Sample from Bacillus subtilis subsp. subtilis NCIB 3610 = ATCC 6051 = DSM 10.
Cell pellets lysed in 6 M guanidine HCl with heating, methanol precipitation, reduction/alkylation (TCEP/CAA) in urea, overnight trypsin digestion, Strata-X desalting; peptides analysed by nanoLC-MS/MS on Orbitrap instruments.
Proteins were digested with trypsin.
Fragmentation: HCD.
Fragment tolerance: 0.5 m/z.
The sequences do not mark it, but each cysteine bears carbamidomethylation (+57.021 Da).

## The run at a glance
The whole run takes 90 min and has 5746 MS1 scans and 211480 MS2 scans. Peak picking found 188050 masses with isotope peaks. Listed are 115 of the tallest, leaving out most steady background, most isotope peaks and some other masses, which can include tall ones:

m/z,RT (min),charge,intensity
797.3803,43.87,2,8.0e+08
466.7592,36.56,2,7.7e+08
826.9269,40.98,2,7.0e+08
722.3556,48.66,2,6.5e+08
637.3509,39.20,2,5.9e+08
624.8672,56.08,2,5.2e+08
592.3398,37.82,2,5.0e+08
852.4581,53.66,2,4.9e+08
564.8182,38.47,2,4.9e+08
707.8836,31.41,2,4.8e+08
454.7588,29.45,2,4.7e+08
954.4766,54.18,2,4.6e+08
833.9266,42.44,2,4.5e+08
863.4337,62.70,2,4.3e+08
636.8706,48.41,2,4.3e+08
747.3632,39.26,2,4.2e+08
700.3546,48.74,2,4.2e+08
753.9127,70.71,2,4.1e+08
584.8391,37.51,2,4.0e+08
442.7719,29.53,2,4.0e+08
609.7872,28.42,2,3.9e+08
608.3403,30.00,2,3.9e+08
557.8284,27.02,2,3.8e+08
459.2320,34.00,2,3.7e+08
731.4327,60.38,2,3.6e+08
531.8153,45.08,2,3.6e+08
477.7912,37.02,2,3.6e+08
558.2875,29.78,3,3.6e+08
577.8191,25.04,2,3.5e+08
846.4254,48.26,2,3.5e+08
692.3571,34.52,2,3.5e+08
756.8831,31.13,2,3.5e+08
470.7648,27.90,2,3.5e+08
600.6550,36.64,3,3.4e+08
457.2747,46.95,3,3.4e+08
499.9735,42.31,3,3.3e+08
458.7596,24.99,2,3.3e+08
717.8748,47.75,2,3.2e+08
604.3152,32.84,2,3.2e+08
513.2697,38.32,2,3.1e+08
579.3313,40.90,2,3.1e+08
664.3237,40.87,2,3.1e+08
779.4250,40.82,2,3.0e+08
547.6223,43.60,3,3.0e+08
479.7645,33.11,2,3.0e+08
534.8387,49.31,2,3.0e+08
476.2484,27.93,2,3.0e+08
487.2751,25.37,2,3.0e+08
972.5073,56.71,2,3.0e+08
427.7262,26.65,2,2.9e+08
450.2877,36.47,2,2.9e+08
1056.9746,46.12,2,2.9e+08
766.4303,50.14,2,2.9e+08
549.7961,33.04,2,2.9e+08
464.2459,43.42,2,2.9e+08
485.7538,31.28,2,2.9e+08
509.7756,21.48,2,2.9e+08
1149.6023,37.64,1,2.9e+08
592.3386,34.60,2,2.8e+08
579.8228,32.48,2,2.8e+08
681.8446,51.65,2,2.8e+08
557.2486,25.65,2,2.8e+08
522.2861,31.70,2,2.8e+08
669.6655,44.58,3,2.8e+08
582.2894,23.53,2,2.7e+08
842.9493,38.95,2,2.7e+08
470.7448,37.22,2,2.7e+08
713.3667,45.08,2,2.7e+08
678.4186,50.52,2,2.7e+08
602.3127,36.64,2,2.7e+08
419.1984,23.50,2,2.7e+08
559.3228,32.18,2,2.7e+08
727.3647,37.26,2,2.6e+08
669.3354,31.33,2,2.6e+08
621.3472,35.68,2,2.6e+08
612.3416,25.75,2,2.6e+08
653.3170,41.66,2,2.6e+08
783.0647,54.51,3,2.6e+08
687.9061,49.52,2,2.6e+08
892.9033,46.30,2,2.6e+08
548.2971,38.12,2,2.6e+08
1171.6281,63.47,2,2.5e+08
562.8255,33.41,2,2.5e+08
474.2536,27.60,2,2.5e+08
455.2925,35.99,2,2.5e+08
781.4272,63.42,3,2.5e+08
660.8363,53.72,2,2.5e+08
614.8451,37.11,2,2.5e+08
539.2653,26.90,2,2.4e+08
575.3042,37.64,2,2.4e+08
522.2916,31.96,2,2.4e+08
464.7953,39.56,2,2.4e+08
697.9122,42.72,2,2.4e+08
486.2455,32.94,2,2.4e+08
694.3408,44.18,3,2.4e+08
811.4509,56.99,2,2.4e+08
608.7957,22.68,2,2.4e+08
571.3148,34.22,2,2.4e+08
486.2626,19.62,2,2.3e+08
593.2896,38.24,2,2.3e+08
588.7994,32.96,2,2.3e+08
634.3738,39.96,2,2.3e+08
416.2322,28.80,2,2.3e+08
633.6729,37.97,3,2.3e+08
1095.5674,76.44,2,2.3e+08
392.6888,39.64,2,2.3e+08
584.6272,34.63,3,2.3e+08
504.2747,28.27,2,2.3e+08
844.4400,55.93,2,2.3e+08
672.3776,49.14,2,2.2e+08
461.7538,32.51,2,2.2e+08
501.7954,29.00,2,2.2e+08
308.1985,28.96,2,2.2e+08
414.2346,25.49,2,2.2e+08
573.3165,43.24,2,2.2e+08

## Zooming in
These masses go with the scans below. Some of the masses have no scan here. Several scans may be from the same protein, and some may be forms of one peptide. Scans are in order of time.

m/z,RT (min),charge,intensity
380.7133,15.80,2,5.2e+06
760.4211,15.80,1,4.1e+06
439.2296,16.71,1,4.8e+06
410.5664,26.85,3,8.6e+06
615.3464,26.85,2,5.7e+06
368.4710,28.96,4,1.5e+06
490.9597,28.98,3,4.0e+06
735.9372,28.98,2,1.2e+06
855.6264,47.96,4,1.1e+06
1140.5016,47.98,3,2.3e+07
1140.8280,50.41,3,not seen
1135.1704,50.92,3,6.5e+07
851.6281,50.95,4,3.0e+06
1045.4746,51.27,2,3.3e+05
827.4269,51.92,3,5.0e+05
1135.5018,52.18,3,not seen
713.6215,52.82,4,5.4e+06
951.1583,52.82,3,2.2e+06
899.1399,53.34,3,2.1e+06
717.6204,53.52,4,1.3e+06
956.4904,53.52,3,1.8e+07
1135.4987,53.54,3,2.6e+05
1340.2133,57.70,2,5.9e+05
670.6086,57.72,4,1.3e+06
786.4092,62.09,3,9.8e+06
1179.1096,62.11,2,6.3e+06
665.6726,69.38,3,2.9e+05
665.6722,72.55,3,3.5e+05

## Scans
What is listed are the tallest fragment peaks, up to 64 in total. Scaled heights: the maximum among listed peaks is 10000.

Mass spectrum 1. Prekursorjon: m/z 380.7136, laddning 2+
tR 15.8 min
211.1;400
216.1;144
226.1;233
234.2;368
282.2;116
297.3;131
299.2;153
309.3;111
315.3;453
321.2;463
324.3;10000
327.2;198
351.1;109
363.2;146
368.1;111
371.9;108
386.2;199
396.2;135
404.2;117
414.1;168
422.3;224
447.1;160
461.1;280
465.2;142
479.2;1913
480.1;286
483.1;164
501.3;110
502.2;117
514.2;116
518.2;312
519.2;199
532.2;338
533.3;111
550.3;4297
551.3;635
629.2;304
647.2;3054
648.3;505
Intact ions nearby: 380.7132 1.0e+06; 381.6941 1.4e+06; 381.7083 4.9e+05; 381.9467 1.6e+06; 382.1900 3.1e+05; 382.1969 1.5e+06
Candidate: LPAGTSSK (confident)
Peak annotations: 211.1 (b2) | 234.2 (y2) | 324.3 (y7 2+) | 479.2 (y5) | 480.1 (y5 13C) | 532.2 (y6-H2O) | 550.3 (y6) | 551.3 (y6 13C) | 647.2 (y7) | 648.3 (y7 13C)

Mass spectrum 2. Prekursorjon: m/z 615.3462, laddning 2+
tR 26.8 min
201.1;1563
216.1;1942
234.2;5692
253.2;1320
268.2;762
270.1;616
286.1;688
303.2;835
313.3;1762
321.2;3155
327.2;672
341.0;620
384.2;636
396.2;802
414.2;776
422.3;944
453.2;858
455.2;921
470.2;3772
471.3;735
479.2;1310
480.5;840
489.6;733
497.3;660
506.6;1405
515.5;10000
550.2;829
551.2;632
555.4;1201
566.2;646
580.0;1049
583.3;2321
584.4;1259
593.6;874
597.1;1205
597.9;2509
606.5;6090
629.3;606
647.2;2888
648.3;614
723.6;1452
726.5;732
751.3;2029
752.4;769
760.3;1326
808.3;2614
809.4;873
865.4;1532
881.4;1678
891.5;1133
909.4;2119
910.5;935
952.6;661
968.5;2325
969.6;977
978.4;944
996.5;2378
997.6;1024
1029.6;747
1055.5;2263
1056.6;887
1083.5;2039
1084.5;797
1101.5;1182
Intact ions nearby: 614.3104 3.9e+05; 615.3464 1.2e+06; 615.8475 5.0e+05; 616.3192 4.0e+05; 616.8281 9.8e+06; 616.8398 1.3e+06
Compared with scan 1, the neutral mass is about 469.27 Da heavier. Recurring here: scan 1's y2, y5, y6 and y7.
Candidate: AELRLPAGTSSK (confident)
Peak annotations: 201.1 (b2) | 216.1 (y2-H2O) | 234.2 (y2) | 286.1 (a3) | 321.2 (y3) | 422.3 (y4) | 453.2 (b4-NH3) | 455.2 (b9 2+) | 470.2 (b4) | 471.3 (b4 13C) | 479.2 (y5) | 515.5 (y10 2+) | 550.2 (y6) | 555.4 (a5) | 566.2 (b5-NH3) | 580.0 (y11 2+) | 583.3 (b5) | 606.5 (precursor-H2O 2+) | 629.3 (y7-H2O) | 647.2 (y7) | 648.3 (y7 13C) | 751.3 (b7) | 752.4 (b7 13C) | 760.3 (y8) | 808.3 (b8) | 809.4 (b8 13C) | 891.5 (b9-H2O) | 909.4 (b9) | 910.5 (b9 13C) | 968.5 (a10) | 978.4 (b10-H2O) | 996.5 (b10) | 997.6 (b10 13C) | 1029.6 (y10) | 1055.5 (a11) | 1083.5 (b11) | 1084.5 (b11 13C)

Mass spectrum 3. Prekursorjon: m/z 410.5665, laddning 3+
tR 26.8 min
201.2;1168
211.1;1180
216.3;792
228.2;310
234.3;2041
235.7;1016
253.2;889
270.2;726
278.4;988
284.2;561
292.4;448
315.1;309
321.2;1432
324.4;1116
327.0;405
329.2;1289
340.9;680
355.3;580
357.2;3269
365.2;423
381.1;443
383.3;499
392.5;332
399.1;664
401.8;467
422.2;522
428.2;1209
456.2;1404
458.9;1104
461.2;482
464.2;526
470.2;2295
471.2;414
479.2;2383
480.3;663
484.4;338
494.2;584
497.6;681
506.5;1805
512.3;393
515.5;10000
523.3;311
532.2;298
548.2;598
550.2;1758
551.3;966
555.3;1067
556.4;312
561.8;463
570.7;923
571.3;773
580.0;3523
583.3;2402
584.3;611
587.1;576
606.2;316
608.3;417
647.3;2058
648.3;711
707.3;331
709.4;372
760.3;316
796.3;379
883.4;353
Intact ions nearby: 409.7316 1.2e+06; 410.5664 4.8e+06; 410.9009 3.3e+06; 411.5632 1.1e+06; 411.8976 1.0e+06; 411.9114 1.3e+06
Same neutral mass as scan 2, in a different charge state and at about the same time. The peaks in common include that scan's y3, y4, y5, y6, y7, y8, y10 2+ and y11 2+.
Candidate: AELRLPAGTSSK (confident)
Peak annotations: 201.2 (b2) | 235.7 (b4 2+) | 321.2 (y3) | 324.4 (y7 2+) | 422.2 (y4) | 458.9 (y9 2+) | 461.2 (y5-H2O) | 470.2 (b4) | 471.2 (b4 13C) | 479.2 (y5) | 480.3 (y5 13C) | 506.5 (y10-H2O 2+) | 515.5 (y10 2+) | 550.2 (y6) | 555.3 (a5) | 570.7 (y11-H2O 2+) | 580.0 (y11 2+) | 583.3 (b5) | 584.3 (b5 13C) | 647.3 (y7) | 648.3 (y7 13C) | 760.3 (y8)

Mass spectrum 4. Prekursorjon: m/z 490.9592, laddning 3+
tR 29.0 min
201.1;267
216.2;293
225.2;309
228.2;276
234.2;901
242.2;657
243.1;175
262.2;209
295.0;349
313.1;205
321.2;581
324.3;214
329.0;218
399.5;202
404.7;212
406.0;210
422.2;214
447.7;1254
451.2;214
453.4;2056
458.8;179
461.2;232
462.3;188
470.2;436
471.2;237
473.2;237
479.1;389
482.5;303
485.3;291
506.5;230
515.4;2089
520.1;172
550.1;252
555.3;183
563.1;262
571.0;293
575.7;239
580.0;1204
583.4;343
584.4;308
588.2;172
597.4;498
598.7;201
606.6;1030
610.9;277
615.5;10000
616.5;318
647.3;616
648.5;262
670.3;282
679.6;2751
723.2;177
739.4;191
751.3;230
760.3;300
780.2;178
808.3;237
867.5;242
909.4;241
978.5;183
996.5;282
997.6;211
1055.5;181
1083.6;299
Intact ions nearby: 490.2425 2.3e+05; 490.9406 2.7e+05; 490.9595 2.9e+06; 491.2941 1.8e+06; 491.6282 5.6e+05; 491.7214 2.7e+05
Compared with scan 2, this peptide measures about 241.18 Da heavier. The peaks in common include scan 2's y2, y3, y4, y5, y7, y8, y10 2+ and y11 2+.
Candidate: LKAELRLPAGTSSK (confident)
Peak annotations: 225.2 (b2-NH3) | 234.2 (y2) | 242.2 (b2) | 313.1 (b3) | 321.2 (y3) | 324.3 (y7 2+) | 422.2 (y4) | 447.7 (y13-NH3 3+ or y13-H2O 3+) | 453.4 (y13 3+) | 479.1 (y5) | 515.4 (y10 2+) | 555.3 (b5) | 580.0 (y11 2+) | 606.6 (y12-H2O 2+ or y12-NH3 2+) | 615.5 (y12 2+) | 647.3 (y7) | 679.6 (y13 2+) | 760.3 (y8)

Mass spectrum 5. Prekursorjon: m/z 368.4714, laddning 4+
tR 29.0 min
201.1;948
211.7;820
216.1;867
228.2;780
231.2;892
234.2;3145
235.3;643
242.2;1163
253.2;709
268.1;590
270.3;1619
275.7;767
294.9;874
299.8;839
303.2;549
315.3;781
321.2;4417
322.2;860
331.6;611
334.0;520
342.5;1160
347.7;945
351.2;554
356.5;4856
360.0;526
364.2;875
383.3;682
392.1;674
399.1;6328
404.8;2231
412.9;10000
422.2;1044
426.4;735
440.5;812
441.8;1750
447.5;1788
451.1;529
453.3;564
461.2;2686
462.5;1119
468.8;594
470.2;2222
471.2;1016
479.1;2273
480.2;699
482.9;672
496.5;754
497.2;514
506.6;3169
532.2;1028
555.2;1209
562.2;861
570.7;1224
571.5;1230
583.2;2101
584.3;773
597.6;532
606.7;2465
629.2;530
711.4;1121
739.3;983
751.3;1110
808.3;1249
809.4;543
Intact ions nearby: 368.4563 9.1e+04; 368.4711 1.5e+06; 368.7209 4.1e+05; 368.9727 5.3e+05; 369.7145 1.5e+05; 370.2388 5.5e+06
Same neutral mass as scan 4, at another charge and at about the same time. The peaks in common include scan 4's b2, b5, y2, y3, y4 and y5.
Candidate: LKAELRLPAGTSSK (confident)
Peak annotations: 211.7 (y4 2+) | 216.1 (y2-H2O) | 234.2 (y2) | 242.2 (b2) | 303.2 (y3-H2O) | 321.2 (y3) | 356.5 (b6 2+) | 364.2 (precursor-H2O 4+) | 412.9 (b7 2+) | 422.2 (y4) | 461.2 (b8 2+ or y5-H2O) | 479.1 (y5) | 480.2 (y5 13C) | 532.2 (y6-H2O) | 555.2 (b5) | 711.4 (b6)

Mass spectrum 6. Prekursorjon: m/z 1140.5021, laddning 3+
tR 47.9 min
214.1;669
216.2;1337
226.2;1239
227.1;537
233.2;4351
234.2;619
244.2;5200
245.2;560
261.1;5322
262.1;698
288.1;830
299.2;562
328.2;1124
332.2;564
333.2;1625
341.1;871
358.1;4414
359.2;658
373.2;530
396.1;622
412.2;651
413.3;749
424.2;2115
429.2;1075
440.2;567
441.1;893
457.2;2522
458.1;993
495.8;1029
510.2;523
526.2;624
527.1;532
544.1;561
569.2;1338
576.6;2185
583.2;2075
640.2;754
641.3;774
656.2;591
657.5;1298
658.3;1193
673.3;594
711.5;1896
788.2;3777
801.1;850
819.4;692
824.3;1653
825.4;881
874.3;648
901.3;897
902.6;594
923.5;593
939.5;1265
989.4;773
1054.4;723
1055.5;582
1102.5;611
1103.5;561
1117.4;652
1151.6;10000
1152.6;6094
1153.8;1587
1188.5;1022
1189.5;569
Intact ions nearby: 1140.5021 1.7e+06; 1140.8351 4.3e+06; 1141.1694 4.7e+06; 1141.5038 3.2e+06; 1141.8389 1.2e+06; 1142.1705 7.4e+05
Candidate: NENVSNPM(+15.99)QHYDLSEAPYYPDDLQSYWK (confident)
Peak annotations: 216.2 (a2) | 226.2 (b2-H2O) | 244.2 (b2) | 333.2 (y2) | 341.1 (b3-NH3) | 358.1 (b3) | 359.2 (b3 13C) | 429.2 (a4) | 440.2 (b4-NH3) | 457.2 (b4) | 458.1 (b4 13C) | 526.2 (b5-H2O) | 544.1 (b5) | 576.6 (y9 2+) | 583.2 (y4) | 641.3 (b6-NH3) | 711.5 (y5) | 788.2 (y12 2+) | 824.3 (y6) | 825.4 (y6 13C) | 923.5 (b16 2+) | 939.5 (y7) | 1054.4 (y8) | 1055.5 (y8 13C) | 1151.6 (y9) | 1152.6 (y9 13C)

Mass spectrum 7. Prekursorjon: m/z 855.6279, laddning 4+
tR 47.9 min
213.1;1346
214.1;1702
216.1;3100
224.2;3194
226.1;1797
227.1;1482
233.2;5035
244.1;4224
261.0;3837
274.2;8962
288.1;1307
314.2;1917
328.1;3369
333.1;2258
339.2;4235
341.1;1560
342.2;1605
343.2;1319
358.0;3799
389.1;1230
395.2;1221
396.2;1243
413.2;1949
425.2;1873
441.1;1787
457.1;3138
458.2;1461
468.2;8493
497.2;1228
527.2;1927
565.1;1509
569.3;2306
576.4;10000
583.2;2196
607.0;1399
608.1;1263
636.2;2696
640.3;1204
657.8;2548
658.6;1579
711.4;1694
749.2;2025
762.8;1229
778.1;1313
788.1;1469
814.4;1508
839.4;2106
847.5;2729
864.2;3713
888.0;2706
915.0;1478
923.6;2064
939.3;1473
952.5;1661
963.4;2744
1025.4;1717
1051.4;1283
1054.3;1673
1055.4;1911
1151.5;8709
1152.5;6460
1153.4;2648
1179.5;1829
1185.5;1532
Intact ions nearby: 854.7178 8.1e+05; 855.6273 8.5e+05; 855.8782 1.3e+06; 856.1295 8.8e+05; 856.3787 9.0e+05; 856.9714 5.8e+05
The same neutral mass as scan 6, in a different charge state and at about the same time. Shared peaks include scan 6's b16 2+, y2, y4, y5, y7, y8, y9 and y9 2+.
Candidate: NENVSNPM(+15.99)QHYDLSEAPYYPDDLQSYWK (confident)
Peak annotations: 216.1 (a2) | 226.1 (b2-H2O) | 244.1 (b2) | 333.1 (y2) | 341.1 (b3-NH3) | 358.0 (b3) | 457.1 (b4) | 576.4 (y9 2+) | 583.2 (y4) | 657.8 (y10 2+) | 711.4 (y5) | 888.0 (y14 2+ or b15 2+) | 923.6 (b16 2+) | 939.3 (y7) | 1054.3 (y8) | 1151.5 (y9) | 1152.5 (y9 13C)

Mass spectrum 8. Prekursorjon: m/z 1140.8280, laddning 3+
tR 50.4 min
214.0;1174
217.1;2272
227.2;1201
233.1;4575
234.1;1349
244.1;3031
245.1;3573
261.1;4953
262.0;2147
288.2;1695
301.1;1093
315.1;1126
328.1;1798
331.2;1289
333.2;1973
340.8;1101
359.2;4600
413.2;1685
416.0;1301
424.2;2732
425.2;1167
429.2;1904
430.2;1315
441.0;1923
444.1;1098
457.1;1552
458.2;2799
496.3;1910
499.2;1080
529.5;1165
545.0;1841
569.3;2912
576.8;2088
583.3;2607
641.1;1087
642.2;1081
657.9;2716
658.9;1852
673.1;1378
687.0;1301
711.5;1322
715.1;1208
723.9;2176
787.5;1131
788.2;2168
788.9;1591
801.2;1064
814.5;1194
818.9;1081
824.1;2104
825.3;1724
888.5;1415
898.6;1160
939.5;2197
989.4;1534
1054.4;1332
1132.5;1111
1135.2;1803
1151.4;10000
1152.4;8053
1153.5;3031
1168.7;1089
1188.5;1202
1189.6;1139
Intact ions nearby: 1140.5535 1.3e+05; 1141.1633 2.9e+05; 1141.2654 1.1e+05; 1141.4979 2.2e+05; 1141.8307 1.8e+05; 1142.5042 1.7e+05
Relative to scan 6, this peptide measures about 0.98 Da heavier. Recurring here: that scan's b2, y2, y4, y5 and y7.
Candidate: NEN(+0.98)VSNPM(+15.99)QHYDLSEAPYYPDDLQSYWK (possible); or N(+0.98)ENVSNPM(+15.99)QHYDLSEAPYYPDDLQSYWK (unlikely)
Peak annotations (first sequence): 244.1 (b2) | 315.1 (y2-H2O) | 333.2 (y2) | 359.2 (b3) | 458.2 (b4) | 496.3 (y3) | 583.3 (y4) | 711.5 (y5) | 723.9 (b12 2+) | 824.1 (b14 2+) | 888.5 (b15 2+) | 939.5 (y7) | 1054.4 (y8 or b18 2+) | 1151.4 (y9 or b10-NH3)

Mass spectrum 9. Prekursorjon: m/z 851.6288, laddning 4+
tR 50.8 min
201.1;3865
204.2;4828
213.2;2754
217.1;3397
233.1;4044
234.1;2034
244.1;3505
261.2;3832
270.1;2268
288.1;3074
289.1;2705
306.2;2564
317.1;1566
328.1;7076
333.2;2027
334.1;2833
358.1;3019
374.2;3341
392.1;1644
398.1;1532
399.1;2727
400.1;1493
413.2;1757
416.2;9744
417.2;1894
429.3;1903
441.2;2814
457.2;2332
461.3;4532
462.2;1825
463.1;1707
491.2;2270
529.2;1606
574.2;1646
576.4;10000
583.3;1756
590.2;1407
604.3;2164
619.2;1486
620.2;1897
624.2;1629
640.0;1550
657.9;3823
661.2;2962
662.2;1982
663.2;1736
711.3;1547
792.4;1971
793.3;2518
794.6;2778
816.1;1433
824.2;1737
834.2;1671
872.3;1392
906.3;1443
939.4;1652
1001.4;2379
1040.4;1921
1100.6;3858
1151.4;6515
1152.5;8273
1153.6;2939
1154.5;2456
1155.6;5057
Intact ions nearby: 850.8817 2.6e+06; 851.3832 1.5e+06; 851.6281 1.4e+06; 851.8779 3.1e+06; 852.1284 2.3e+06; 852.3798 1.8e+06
Compared with scan 7, this peptide measures about 16.00 Da lighter. Recurring here: that scan's b2, b3, b4, y2, y4, y5 and y7.
Candidate: NENVSNPMQHYDLSEAPYYPDDLQSYWK (probable)
Peak annotations: 244.1 (b2) | 333.2 (y2) | 358.1 (b3) | 457.2 (b4) | 576.4 (b10 2+ or y9 2+) | 583.3 (y4) | 657.9 (b11 2+ or y10 2+) | 711.3 (y5) | 824.2 (y6) | 906.3 (b16-H2O 2+) | 939.4 (y7) | 1151.4 (y9 or b10)

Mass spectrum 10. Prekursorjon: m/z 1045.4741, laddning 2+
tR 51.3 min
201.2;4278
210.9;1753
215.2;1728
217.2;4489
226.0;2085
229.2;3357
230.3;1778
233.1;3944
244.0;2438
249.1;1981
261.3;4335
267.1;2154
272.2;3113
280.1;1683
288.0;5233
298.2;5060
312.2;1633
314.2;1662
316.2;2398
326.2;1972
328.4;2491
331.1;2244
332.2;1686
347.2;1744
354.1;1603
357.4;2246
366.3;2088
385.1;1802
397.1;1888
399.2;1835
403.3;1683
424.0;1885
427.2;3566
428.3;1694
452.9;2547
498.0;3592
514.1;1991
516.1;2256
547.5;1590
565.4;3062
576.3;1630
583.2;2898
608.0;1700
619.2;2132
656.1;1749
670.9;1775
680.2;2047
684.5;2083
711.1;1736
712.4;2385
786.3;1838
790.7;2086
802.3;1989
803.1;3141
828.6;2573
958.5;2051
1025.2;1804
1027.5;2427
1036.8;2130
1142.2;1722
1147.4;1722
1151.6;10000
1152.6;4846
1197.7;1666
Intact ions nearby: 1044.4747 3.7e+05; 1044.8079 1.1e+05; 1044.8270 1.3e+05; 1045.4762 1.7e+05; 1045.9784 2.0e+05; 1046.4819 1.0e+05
Against scan 7, the neutral mass is about 1329.55 Da lighter. Recurring here: scan 7's y4, y9 and y9 2+.
Candidate: DLSEAPYYPDDLQSYWK (confident)
Peak annotations: 201.2 (a2) | 229.2 (b2) | 288.0 (a3) | 298.2 (b3-H2O) | 316.2 (b3) | 427.2 (b4-H2O) | 516.1 (b5) | 565.4 (y4-H2O) | 576.3 (y9 2+) | 583.2 (y4) | 1036.8 (precursor-H2O 2+) | 1151.6 (y9) | 1152.6 (y9 13C)

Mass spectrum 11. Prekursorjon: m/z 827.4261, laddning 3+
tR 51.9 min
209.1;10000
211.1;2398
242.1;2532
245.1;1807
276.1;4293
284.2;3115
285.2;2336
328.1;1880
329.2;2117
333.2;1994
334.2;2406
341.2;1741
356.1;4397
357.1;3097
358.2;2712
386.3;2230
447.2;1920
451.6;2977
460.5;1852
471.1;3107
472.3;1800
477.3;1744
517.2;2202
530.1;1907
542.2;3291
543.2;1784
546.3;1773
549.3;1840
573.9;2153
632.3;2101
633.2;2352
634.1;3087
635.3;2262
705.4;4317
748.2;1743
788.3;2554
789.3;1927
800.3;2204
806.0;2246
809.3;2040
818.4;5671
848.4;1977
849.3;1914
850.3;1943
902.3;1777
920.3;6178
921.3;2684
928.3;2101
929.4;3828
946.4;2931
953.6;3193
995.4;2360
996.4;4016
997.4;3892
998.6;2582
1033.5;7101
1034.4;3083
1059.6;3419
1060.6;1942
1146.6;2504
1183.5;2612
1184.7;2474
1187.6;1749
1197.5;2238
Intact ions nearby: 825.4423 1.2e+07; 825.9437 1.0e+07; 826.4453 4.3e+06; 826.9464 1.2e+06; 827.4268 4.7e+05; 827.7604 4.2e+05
Candidate: AHFDAYTNLIFQIQGEK(+70.04)TWK (probable)
Peak annotations: 209.1 (b2) | 328.1 (a3) | 333.2 (y2) | 356.1 (b3) | 471.1 (b4) | 517.2 (b9 2+) | 542.2 (b5) | 573.9 (b10 2+) | 632.3 (y4) | 788.3 (b7-H2O) | 818.4 (y6) | 902.3 (b8-H2O) | 920.3 (b8) | 921.3 (b8 13C) | 929.4 (y7-NH3) | 946.4 (y7) | 1033.5 (b9) | 1034.4 (b9 13C) | 1059.6 (y8) | 1060.6 (y8 13C) | 1146.6 (b10) | 1187.6 (y9)

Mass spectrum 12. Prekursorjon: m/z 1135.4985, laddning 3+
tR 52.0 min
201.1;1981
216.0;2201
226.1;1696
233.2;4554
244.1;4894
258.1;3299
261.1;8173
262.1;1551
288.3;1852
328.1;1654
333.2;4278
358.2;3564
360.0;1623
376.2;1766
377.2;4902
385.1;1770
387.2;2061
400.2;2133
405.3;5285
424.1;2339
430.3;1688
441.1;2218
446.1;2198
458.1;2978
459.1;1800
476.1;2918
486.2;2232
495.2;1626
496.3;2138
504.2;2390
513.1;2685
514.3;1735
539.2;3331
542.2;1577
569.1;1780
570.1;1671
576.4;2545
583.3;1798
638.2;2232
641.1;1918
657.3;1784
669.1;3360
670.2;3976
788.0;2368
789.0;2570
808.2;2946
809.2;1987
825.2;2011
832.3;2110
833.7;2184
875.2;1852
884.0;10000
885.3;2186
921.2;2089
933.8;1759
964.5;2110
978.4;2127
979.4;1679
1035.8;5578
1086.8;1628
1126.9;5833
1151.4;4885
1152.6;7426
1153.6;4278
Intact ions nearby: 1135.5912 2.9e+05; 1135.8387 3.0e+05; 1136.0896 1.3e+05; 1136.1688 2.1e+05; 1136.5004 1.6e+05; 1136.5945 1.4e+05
Candidate: NEN(+0.98)VSNPMQHYDLSEAPYYPDDLQSYWK (unlikely); or NENVSN(+0.98)PMQHYDLSEAPYYPDDLQSYWK (unlikely); or NENVSNPMQ(+0.98)HYDLSEAPYYPDDLQSYWK (unlikely); or NENVSNPMQHYDLSEAPYYPDDLQ(+0.98)SYWK (unlikely)
Peak annotations (first sequence): 216.0 (a2) | 226.1 (b2-H2O) | 244.1 (b2) | 333.2 (y2) | 441.1 (b4-NH3) | 458.1 (b4) | 496.3 (y3) | 576.4 (y9 2+) | 583.3 (y4) | 641.1 (b6-H2O) | 788.0 (y12 2+) | 884.0 (y21 3+) | 964.5 (b17 2+) | 1126.9 (y18 2+) | 1151.4 (y9) | 1152.6 (b10) | 1153.6 (b10 13C)

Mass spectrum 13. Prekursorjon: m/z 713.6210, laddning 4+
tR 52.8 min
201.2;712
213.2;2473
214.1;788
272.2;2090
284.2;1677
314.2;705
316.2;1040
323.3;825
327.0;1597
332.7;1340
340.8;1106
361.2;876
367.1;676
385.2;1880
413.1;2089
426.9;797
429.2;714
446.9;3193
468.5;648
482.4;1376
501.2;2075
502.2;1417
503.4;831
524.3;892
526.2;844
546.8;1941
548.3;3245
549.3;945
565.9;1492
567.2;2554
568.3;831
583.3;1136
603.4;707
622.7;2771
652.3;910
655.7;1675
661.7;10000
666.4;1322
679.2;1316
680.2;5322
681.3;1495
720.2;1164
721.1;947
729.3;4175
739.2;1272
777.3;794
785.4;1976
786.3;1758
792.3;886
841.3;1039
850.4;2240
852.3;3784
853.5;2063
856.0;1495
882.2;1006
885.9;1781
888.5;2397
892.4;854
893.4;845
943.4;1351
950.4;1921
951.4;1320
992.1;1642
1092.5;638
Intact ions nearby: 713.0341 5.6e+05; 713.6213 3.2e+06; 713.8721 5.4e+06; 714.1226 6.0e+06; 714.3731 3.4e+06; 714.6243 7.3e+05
Candidate: GDPPKEDLPDAEIVNLTPGTMLYLPR (probable)
Peak annotations: 272.2 (y2) | 367.1 (b4) | 385.2 (y3) | 426.9 (b8 2+) | 548.3 (y4) | 549.3 (y4 13C) | 739.2 (b7 or b14 2+) | 792.3 (y6) | 852.3 (b8 or b16 2+) | 950.4 (y8) | 951.4 (y8 13C)

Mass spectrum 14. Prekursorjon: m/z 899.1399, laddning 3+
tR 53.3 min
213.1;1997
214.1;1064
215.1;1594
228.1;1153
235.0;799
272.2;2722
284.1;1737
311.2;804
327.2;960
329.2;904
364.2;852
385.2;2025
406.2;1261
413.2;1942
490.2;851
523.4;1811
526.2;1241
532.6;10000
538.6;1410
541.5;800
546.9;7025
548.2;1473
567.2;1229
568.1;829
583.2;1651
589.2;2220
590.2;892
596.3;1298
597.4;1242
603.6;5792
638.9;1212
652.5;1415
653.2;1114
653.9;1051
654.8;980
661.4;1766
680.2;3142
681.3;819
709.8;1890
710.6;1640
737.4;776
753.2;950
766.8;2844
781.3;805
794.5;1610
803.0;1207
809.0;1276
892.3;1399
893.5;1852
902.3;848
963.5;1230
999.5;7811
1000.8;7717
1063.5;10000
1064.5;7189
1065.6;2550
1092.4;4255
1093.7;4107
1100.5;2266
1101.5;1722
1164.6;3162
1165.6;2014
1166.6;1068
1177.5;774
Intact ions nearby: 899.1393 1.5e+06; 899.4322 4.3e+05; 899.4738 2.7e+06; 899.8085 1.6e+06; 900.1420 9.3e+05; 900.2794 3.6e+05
Relative to scan 13, this peptide measures about 156.06 Da lighter. Recurring here: that scan's y2, y3 and y4.
Candidate: PPKEDLPDAEIVNLTPGTM(+15.99)LYLPR (probable)
Peak annotations: 272.2 (y2) | 284.1 (b5 2+) | 385.2 (y3) | 532.6 (y9 2+) | 546.9 (b10 2+) | 548.2 (y4) | 567.2 (b5) | 603.6 (b11 2+) | 653.2 (b12 2+) | 661.4 (y5) | 680.2 (b6) | 681.3 (b6 13C) | 709.8 (b13 2+) | 766.8 (b14 2+) | 902.3 (y16 2+) | 963.5 (b9) | 999.5 (y18-H2O 2+) | 1063.5 (y9) | 1064.5 (y9 13C) | 1092.4 (b10) | 1164.6 (y10) | 1165.6 (y10 13C) | 1177.5 (a11)

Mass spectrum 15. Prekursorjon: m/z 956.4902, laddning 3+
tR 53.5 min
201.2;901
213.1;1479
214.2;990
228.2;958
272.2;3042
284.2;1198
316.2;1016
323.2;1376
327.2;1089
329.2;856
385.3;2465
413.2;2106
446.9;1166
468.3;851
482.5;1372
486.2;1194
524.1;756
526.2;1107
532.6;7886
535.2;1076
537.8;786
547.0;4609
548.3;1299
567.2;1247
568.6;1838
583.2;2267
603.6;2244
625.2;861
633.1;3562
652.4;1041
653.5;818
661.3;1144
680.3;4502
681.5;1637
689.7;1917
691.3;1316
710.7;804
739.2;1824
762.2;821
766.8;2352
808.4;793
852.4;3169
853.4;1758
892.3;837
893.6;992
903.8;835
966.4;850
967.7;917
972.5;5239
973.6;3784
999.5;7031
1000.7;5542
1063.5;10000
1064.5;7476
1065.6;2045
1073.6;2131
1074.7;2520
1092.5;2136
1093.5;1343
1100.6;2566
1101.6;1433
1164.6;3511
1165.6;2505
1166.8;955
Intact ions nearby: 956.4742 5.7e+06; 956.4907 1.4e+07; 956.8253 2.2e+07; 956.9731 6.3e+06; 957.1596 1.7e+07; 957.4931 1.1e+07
Compared with scan 13, this peptide measures about 15.99 Da heavier. Shared peaks include that scan's y2, y3 and y4. Shifted by that mass: scan 13's y6 to 808.4, y8 to 966.4.
Candidate: GDPPKEDLPDAEIVNLTPGTM(+15.99)LYLPR (confident)
Peak annotations: 272.2 (y2) | 385.3 (y3) | 532.6 (y9 2+ or b10 2+) | 548.3 (y4) | 633.1 (b12 2+) | 661.3 (y5) | 680.3 (b13-H2O 2+) | 739.2 (b7 or b14 2+) | 808.4 (y6) | 852.4 (b8) | 853.4 (b8 13C) | 966.4 (y8) | 999.5 (y18-H2O 2+) | 1063.5 (y9) | 1164.6 (y10) | 1165.6 (y10 13C)

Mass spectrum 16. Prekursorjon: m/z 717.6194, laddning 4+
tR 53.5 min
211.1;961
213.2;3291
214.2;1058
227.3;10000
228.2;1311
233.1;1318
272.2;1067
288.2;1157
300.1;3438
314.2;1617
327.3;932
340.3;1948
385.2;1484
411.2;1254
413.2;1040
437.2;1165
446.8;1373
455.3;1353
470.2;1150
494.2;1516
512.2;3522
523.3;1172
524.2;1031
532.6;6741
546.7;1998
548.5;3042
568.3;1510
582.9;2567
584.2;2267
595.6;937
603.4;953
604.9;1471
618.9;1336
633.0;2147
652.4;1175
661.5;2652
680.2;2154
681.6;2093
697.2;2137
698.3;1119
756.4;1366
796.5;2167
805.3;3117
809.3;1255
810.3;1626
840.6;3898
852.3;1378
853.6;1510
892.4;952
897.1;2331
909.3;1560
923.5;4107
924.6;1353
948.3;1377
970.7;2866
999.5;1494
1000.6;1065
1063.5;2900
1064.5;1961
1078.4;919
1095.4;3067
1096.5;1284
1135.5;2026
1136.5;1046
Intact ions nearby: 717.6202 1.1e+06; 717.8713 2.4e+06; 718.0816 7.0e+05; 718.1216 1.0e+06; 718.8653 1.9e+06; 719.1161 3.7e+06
Same neutral mass as scan 15, at another charge and at about the same time. Shared peaks include scan 15's b12 2+, y2, y3, y4, y5 and y9.
Candidate: GDPPKEDLPDAEIVNLTPGTM(+15.99)LYLPR (probable)
Peak annotations: 272.2 (y2) | 385.2 (y3) | 455.3 (y7 2+) | 532.6 (b10 2+ or y9 2+) | 548.5 (y4) | 568.3 (b11 2+) | 582.9 (y10 2+) | 633.0 (b12 2+) | 661.5 (y5) | 852.3 (b8 or b16 2+) | 892.4 (y7-NH3) | 909.3 (y7) | 1063.5 (y9) | 1135.5 (b11) | 1136.5 (b11 13C)

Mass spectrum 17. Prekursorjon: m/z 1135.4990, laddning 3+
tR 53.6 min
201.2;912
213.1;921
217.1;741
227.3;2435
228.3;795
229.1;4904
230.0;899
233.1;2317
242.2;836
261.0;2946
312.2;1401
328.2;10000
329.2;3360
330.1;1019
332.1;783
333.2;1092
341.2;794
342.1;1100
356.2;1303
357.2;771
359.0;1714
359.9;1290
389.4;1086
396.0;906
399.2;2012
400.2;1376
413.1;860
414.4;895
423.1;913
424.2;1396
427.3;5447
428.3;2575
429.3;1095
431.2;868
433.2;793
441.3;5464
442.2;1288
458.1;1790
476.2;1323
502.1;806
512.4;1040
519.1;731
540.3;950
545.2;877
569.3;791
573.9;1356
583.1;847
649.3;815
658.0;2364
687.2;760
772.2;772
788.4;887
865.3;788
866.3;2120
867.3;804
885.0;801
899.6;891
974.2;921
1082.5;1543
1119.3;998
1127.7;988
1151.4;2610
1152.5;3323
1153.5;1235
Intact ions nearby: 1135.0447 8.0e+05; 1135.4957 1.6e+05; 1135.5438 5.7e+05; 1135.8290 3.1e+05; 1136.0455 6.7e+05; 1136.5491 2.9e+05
Compared with scan 7, this peptide measures about 15.01 Da lighter. Recurring here: scan 7's y2, y4 and y9.
Candidate: NEN(+0.98)VSNPMQHYDLSEAPYYPDDLQSYWK (possible); or N(+0.98)ENVSNPMQHYDLSEAPYYPDDLQSYWK (unlikely)
Peak annotations (first sequence): 333.2 (y2) | 341.2 (b3-H2O) | 342.1 (b3-NH3) | 356.2 (y5 2+) | 359.0 (b3) | 458.1 (b4) | 545.2 (b5) | 583.1 (y4) | 772.2 (b13 2+) | 1151.4 (y9) | 1152.5 (b10) | 1153.5 (b10 13C)

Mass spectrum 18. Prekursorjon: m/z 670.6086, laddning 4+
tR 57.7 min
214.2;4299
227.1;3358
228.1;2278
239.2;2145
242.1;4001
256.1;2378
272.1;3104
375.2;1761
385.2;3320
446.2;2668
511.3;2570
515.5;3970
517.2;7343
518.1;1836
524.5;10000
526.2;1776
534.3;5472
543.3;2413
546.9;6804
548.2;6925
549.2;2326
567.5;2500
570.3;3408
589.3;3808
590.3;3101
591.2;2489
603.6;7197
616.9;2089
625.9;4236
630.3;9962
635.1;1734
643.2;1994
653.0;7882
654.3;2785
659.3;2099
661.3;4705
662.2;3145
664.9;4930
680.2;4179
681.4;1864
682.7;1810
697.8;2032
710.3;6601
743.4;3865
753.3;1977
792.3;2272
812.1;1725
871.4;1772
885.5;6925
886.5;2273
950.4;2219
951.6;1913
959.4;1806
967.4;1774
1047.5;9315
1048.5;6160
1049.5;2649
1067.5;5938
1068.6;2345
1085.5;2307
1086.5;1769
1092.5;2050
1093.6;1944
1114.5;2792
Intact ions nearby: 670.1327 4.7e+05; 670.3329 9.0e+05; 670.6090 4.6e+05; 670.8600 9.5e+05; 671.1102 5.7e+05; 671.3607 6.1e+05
Relative to scan 14, the neutral mass is about 15.99 Da lighter. Shared peaks include scan 14's b10, b10 2+, b12 2+, b13 2+, y2, y3, y4 and y5. Moved by the same mass: scan 14's y9 to 1047.5.
Candidate: PPKEDLPDAEIVNLTPGTMLYLPR (confident)
Peak annotations: 272.1 (y2) | 385.2 (y3) | 546.9 (b10 2+) | 548.2 (y4) | 653.0 (b12 2+) | 661.3 (y5) | 680.2 (b6) | 710.3 (b13 2+) | 792.3 (y6) | 950.4 (y8) | 1047.5 (y9) | 1048.5 (y9 13C) | 1092.5 (b10) | 1114.5 (y20 2+)

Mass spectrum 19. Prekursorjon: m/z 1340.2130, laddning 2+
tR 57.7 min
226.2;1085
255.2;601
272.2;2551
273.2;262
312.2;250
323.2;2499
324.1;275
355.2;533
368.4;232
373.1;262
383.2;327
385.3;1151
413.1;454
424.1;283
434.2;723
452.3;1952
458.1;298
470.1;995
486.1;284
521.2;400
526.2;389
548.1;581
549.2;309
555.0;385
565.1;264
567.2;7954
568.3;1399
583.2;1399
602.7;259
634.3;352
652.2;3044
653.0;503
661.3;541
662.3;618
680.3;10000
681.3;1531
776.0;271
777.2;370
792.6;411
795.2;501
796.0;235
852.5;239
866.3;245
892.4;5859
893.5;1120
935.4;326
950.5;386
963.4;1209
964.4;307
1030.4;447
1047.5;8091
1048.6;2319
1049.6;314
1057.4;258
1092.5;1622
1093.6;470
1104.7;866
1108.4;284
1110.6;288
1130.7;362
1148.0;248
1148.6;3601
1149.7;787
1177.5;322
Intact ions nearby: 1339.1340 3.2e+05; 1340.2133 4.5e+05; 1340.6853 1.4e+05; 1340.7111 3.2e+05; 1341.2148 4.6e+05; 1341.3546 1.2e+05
Same neutral mass as scan 18, at another charge and at about the same time. Shared peaks include scan 18's b6, b10, y2, y3, y4, y5, y8 and y9.
Candidate: PPKEDLPDAEIVNLTPGTMLYLPR (confident)
Peak annotations: 272.2 (y2) | 323.2 (b3) | 385.3 (y3) | 434.2 (b4-H2O) | 452.3 (b4) | 548.1 (y4) | 567.2 (b5) | 568.3 (b5 13C) | 661.3 (y5) | 662.3 (b6-H2O) | 680.3 (b6) | 681.3 (b6 13C) | 777.2 (b7) | 892.4 (b8) | 893.5 (y7) | 950.5 (y8) | 963.4 (b9) | 964.4 (b9 13C) | 1047.5 (y9) | 1048.6 (y9 13C) | 1092.5 (b10) | 1093.6 (b10 13C) | 1148.6 (y10) | 1149.7 (y10 13C) | 1177.5 (a11)

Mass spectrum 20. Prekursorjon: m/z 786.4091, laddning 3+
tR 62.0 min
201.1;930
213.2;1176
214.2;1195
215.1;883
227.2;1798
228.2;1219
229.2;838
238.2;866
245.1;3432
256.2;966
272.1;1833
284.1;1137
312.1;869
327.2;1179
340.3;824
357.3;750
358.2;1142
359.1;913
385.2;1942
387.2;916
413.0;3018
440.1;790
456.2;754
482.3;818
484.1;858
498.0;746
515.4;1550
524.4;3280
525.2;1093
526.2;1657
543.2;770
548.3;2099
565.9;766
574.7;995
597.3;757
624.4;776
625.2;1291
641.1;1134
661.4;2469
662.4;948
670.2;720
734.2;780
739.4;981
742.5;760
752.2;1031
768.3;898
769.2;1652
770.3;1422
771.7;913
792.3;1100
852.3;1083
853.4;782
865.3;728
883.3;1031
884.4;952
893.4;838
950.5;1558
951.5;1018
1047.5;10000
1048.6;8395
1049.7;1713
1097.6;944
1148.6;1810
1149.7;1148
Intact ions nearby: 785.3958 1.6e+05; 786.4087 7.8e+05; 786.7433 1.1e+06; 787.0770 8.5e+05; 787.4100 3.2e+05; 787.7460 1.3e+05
Against scan 18, this peptide measures about 322.20 Da lighter. Recurring here: that scan's y2, y3, y4, y5, y6, y8 and y9. Shifted by that mass: scan 18's b6 to 358.2 (b3 here).
Candidate: EDLPDAEIVNLTPGTMLYLPR (confident)
Peak annotations: 245.1 (b2) | 272.1 (y2) | 358.2 (b3) | 385.2 (y3) | 524.4 (y9 2+) | 548.3 (y4) | 565.9 (y10-H2O 2+) | 574.7 (y10 2+) | 661.4 (y5) | 662.4 (y5 13C) | 752.2 (b7-H2O) | 792.3 (y6) | 865.3 (b8-H2O) | 883.3 (b8) | 893.4 (y7) | 950.5 (y8) | 951.5 (y8 13C) | 1047.5 (y9) | 1048.6 (y9 13C) | 1148.6 (y10) | 1149.7 (y10 13C)

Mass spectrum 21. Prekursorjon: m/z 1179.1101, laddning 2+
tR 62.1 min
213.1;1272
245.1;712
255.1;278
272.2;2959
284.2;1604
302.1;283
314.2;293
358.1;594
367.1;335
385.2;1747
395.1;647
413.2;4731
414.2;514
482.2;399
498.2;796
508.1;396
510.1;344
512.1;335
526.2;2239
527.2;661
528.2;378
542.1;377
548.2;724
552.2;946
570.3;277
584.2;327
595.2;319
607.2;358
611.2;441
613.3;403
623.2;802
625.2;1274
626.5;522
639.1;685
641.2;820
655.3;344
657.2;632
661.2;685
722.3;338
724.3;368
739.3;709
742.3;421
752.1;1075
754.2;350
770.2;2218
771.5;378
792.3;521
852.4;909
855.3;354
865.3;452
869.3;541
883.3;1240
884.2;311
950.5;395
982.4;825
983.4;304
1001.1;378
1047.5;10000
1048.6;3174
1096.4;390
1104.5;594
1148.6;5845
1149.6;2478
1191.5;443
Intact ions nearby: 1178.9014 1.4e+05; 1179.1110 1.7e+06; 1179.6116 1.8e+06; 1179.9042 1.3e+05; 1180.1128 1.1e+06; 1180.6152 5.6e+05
The same neutral mass as scan 20, at another charge and at about the same time. The peaks in common include that scan's b8, y2, y3, y4, y6, y8, y9 and y10.
Candidate: EDLPDAEIVNLTPGTMLYLPR (confident)
Peak annotations: 245.1 (b2) | 255.1 (y2-NH3) | 272.2 (y2) | 358.1 (b3) | 367.1 (y3-H2O) | 385.2 (y3) | 542.1 (a5) | 548.2 (y4) | 552.2 (b5-H2O) | 570.3 (b5) | 613.3 (a6) | 623.2 (b6-H2O) | 641.2 (b6) | 742.3 (a7) | 752.1 (b7-H2O) | 770.2 (b7) | 792.3 (y6) | 865.3 (b8-H2O) | 883.3 (b8) | 884.2 (b8 13C) | 950.5 (y8) | 982.4 (b9) | 983.4 (b9 13C) | 1047.5 (y9) | 1048.6 (y9 13C) | 1096.4 (b10) | 1148.6 (y10) | 1149.6 (y10 13C) | 1191.5 (b11-H2O)

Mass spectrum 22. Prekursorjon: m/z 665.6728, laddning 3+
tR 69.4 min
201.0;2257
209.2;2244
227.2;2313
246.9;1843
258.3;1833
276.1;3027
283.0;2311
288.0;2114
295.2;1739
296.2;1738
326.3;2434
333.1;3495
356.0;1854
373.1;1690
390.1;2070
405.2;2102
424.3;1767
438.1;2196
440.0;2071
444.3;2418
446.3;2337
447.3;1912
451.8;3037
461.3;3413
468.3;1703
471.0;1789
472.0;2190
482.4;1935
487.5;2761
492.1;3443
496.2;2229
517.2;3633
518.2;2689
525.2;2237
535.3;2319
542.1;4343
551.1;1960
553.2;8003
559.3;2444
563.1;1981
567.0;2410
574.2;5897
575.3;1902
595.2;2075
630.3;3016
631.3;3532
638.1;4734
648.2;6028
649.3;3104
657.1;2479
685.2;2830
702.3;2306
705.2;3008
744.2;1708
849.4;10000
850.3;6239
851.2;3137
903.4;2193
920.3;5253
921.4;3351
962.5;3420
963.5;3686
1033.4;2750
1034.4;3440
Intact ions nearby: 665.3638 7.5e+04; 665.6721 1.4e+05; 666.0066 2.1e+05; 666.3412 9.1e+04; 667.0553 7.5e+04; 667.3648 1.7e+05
Against scan 11, the neutral mass is about 485.26 Da lighter. The peaks in common include scan 11's b2, b3, b4, b5, b8, b9 and b9 2+. Moved by the same mass: that scan's y6 to 333.1 (y3 here), y8 to 574.2 (y5 here), y9 to 702.3 (y6 here).
Candidate: AHFDAYTNLIFQIQGEK (confident)
Peak annotations: 209.2 (b2) | 276.1 (y2) | 333.1 (y3) | 356.0 (b3) | 451.8 (b8-H2O 2+) | 471.0 (b4) | 517.2 (b9 2+) | 542.1 (b5) | 574.2 (y5) | 575.3 (y5 13C) | 595.2 (y10 2+) | 685.2 (y6-NH3) | 702.3 (y6) | 705.2 (b6) | 849.4 (y7) | 850.3 (y7 13C) | 920.3 (b8) | 921.4 (b8 13C) | 962.5 (y16 2+ or y8) | 1033.4 (b9)

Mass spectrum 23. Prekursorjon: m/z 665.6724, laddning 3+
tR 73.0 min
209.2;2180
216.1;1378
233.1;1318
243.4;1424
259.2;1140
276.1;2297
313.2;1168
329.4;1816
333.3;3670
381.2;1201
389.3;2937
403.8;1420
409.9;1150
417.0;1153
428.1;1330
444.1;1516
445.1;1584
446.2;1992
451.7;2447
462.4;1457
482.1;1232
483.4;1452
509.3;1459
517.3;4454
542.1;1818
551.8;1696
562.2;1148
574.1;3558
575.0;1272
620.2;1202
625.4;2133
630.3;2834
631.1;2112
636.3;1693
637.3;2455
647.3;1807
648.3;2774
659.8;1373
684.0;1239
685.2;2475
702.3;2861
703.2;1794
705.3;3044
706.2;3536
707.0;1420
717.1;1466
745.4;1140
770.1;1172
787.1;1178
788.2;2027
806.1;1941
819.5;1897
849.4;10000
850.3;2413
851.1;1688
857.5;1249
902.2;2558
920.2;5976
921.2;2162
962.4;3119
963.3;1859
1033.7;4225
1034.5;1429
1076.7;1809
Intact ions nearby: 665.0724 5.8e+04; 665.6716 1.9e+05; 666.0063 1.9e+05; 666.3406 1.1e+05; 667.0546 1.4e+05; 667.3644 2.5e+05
The same precursor as scan 22, but 4 min later. Recurring here: scan 22's b8, b9, b9 2+, y2, y3, y5, y6 and y7.
Candidate: AHFDAYTNLIFQIQGEK (confident)
Peak annotations: 209.2 (b2) | 276.1 (y2) | 333.3 (y3) | 403.8 (b7 2+) | 482.1 (y8 2+) | 517.3 (b9 2+) | 542.1 (b5) | 574.1 (y5) | 575.0 (y5 13C) | 647.3 (b11 2+) | 659.8 (precursor-H2O 3+) | 702.3 (y6) | 705.3 (b6) | 806.1 (b7) | 849.4 (y7) | 850.3 (y7 13C) | 920.2 (b8) | 921.2 (b8 13C) | 962.4 (y8 or y16 2+) | 1033.7 (b9) | 1034.5 (b9 13C)

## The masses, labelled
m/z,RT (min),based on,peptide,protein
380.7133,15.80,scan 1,LPAGTSSK,yxbC
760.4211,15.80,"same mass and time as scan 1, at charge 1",LPAGTSSK,yxbC
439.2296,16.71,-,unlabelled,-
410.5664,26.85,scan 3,AELRLPAGTSSK,yxbC
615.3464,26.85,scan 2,AELRLPAGTSSK,yxbC
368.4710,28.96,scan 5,LKAELRLPAGTSSK,yxbC
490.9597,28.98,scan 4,LKAELRLPAGTSSK,yxbC
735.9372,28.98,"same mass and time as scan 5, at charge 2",LKAELRLPAGTSSK,yxbC
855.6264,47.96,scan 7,NENVSNPM(+15.99)QHYDLSEAPYYPDDLQSYWK,yxbC
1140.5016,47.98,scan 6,NENVSNPM(+15.99)QHYDLSEAPYYPDDLQSYWK,yxbC
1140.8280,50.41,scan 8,NEN(+0.98)VSNPM(+15.99)QHYDLSEAPYYPDDLQSYWK (site uncertain),yxbC
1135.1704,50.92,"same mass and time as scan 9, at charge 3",NENVSNPMQHYDLSEAPYYPDDLQSYWK,yxbC
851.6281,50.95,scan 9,NENVSNPMQHYDLSEAPYYPDDLQSYWK,yxbC
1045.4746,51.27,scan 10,DLSEAPYYPDDLQSYWK,yxbC
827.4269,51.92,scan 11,AHFDAYTNLIFQIQGEK(+70.04)TWK,yxbC
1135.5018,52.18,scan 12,NEN(+0.98)VSNPMQHYDLSEAPYYPDDLQSYWK (only a guess),"yxbC, if the peptide is right"
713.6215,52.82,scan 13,GDPPKEDLPDAEIVNLTPGTMLYLPR,yxbC
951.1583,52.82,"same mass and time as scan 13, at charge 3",GDPPKEDLPDAEIVNLTPGTMLYLPR,yxbC
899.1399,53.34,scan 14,PPKEDLPDAEIVNLTPGTM(+15.99)LYLPR,yxbC
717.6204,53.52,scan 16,GDPPKEDLPDAEIVNLTPGTM(+15.99)LYLPR,yxbC
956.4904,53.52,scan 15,GDPPKEDLPDAEIVNLTPGTM(+15.99)LYLPR,yxbC
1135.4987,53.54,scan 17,NEN(+0.98)VSNPMQHYDLSEAPYYPDDLQSYWK (site uncertain),yxbC
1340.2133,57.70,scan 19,PPKEDLPDAEIVNLTPGTMLYLPR,yxbC
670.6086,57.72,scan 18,PPKEDLPDAEIVNLTPGTMLYLPR,yxbC
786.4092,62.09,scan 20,EDLPDAEIVNLTPGTMLYLPR,yxbC
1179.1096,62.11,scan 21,EDLPDAEIVNLTPGTMLYLPR,yxbC
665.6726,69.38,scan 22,AHFDAYTNLIFQIQGEK,yxbC
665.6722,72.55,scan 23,AHFDAYTNLIFQIQGEK,yxbC

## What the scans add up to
- Scans 1, 2, 3, 4, 5, 6, 7, 8, 9, 10, 11, 13, 14, 15, 16, 17, 18, 19, 20, 21, 22 and 23: 10 peptides of Uncharacterized protein YxbC (yxbC, P46327). These scans cover residues 117-130, 144-163 and 167-220 of its 330 residues. Scan 12 may belong here too.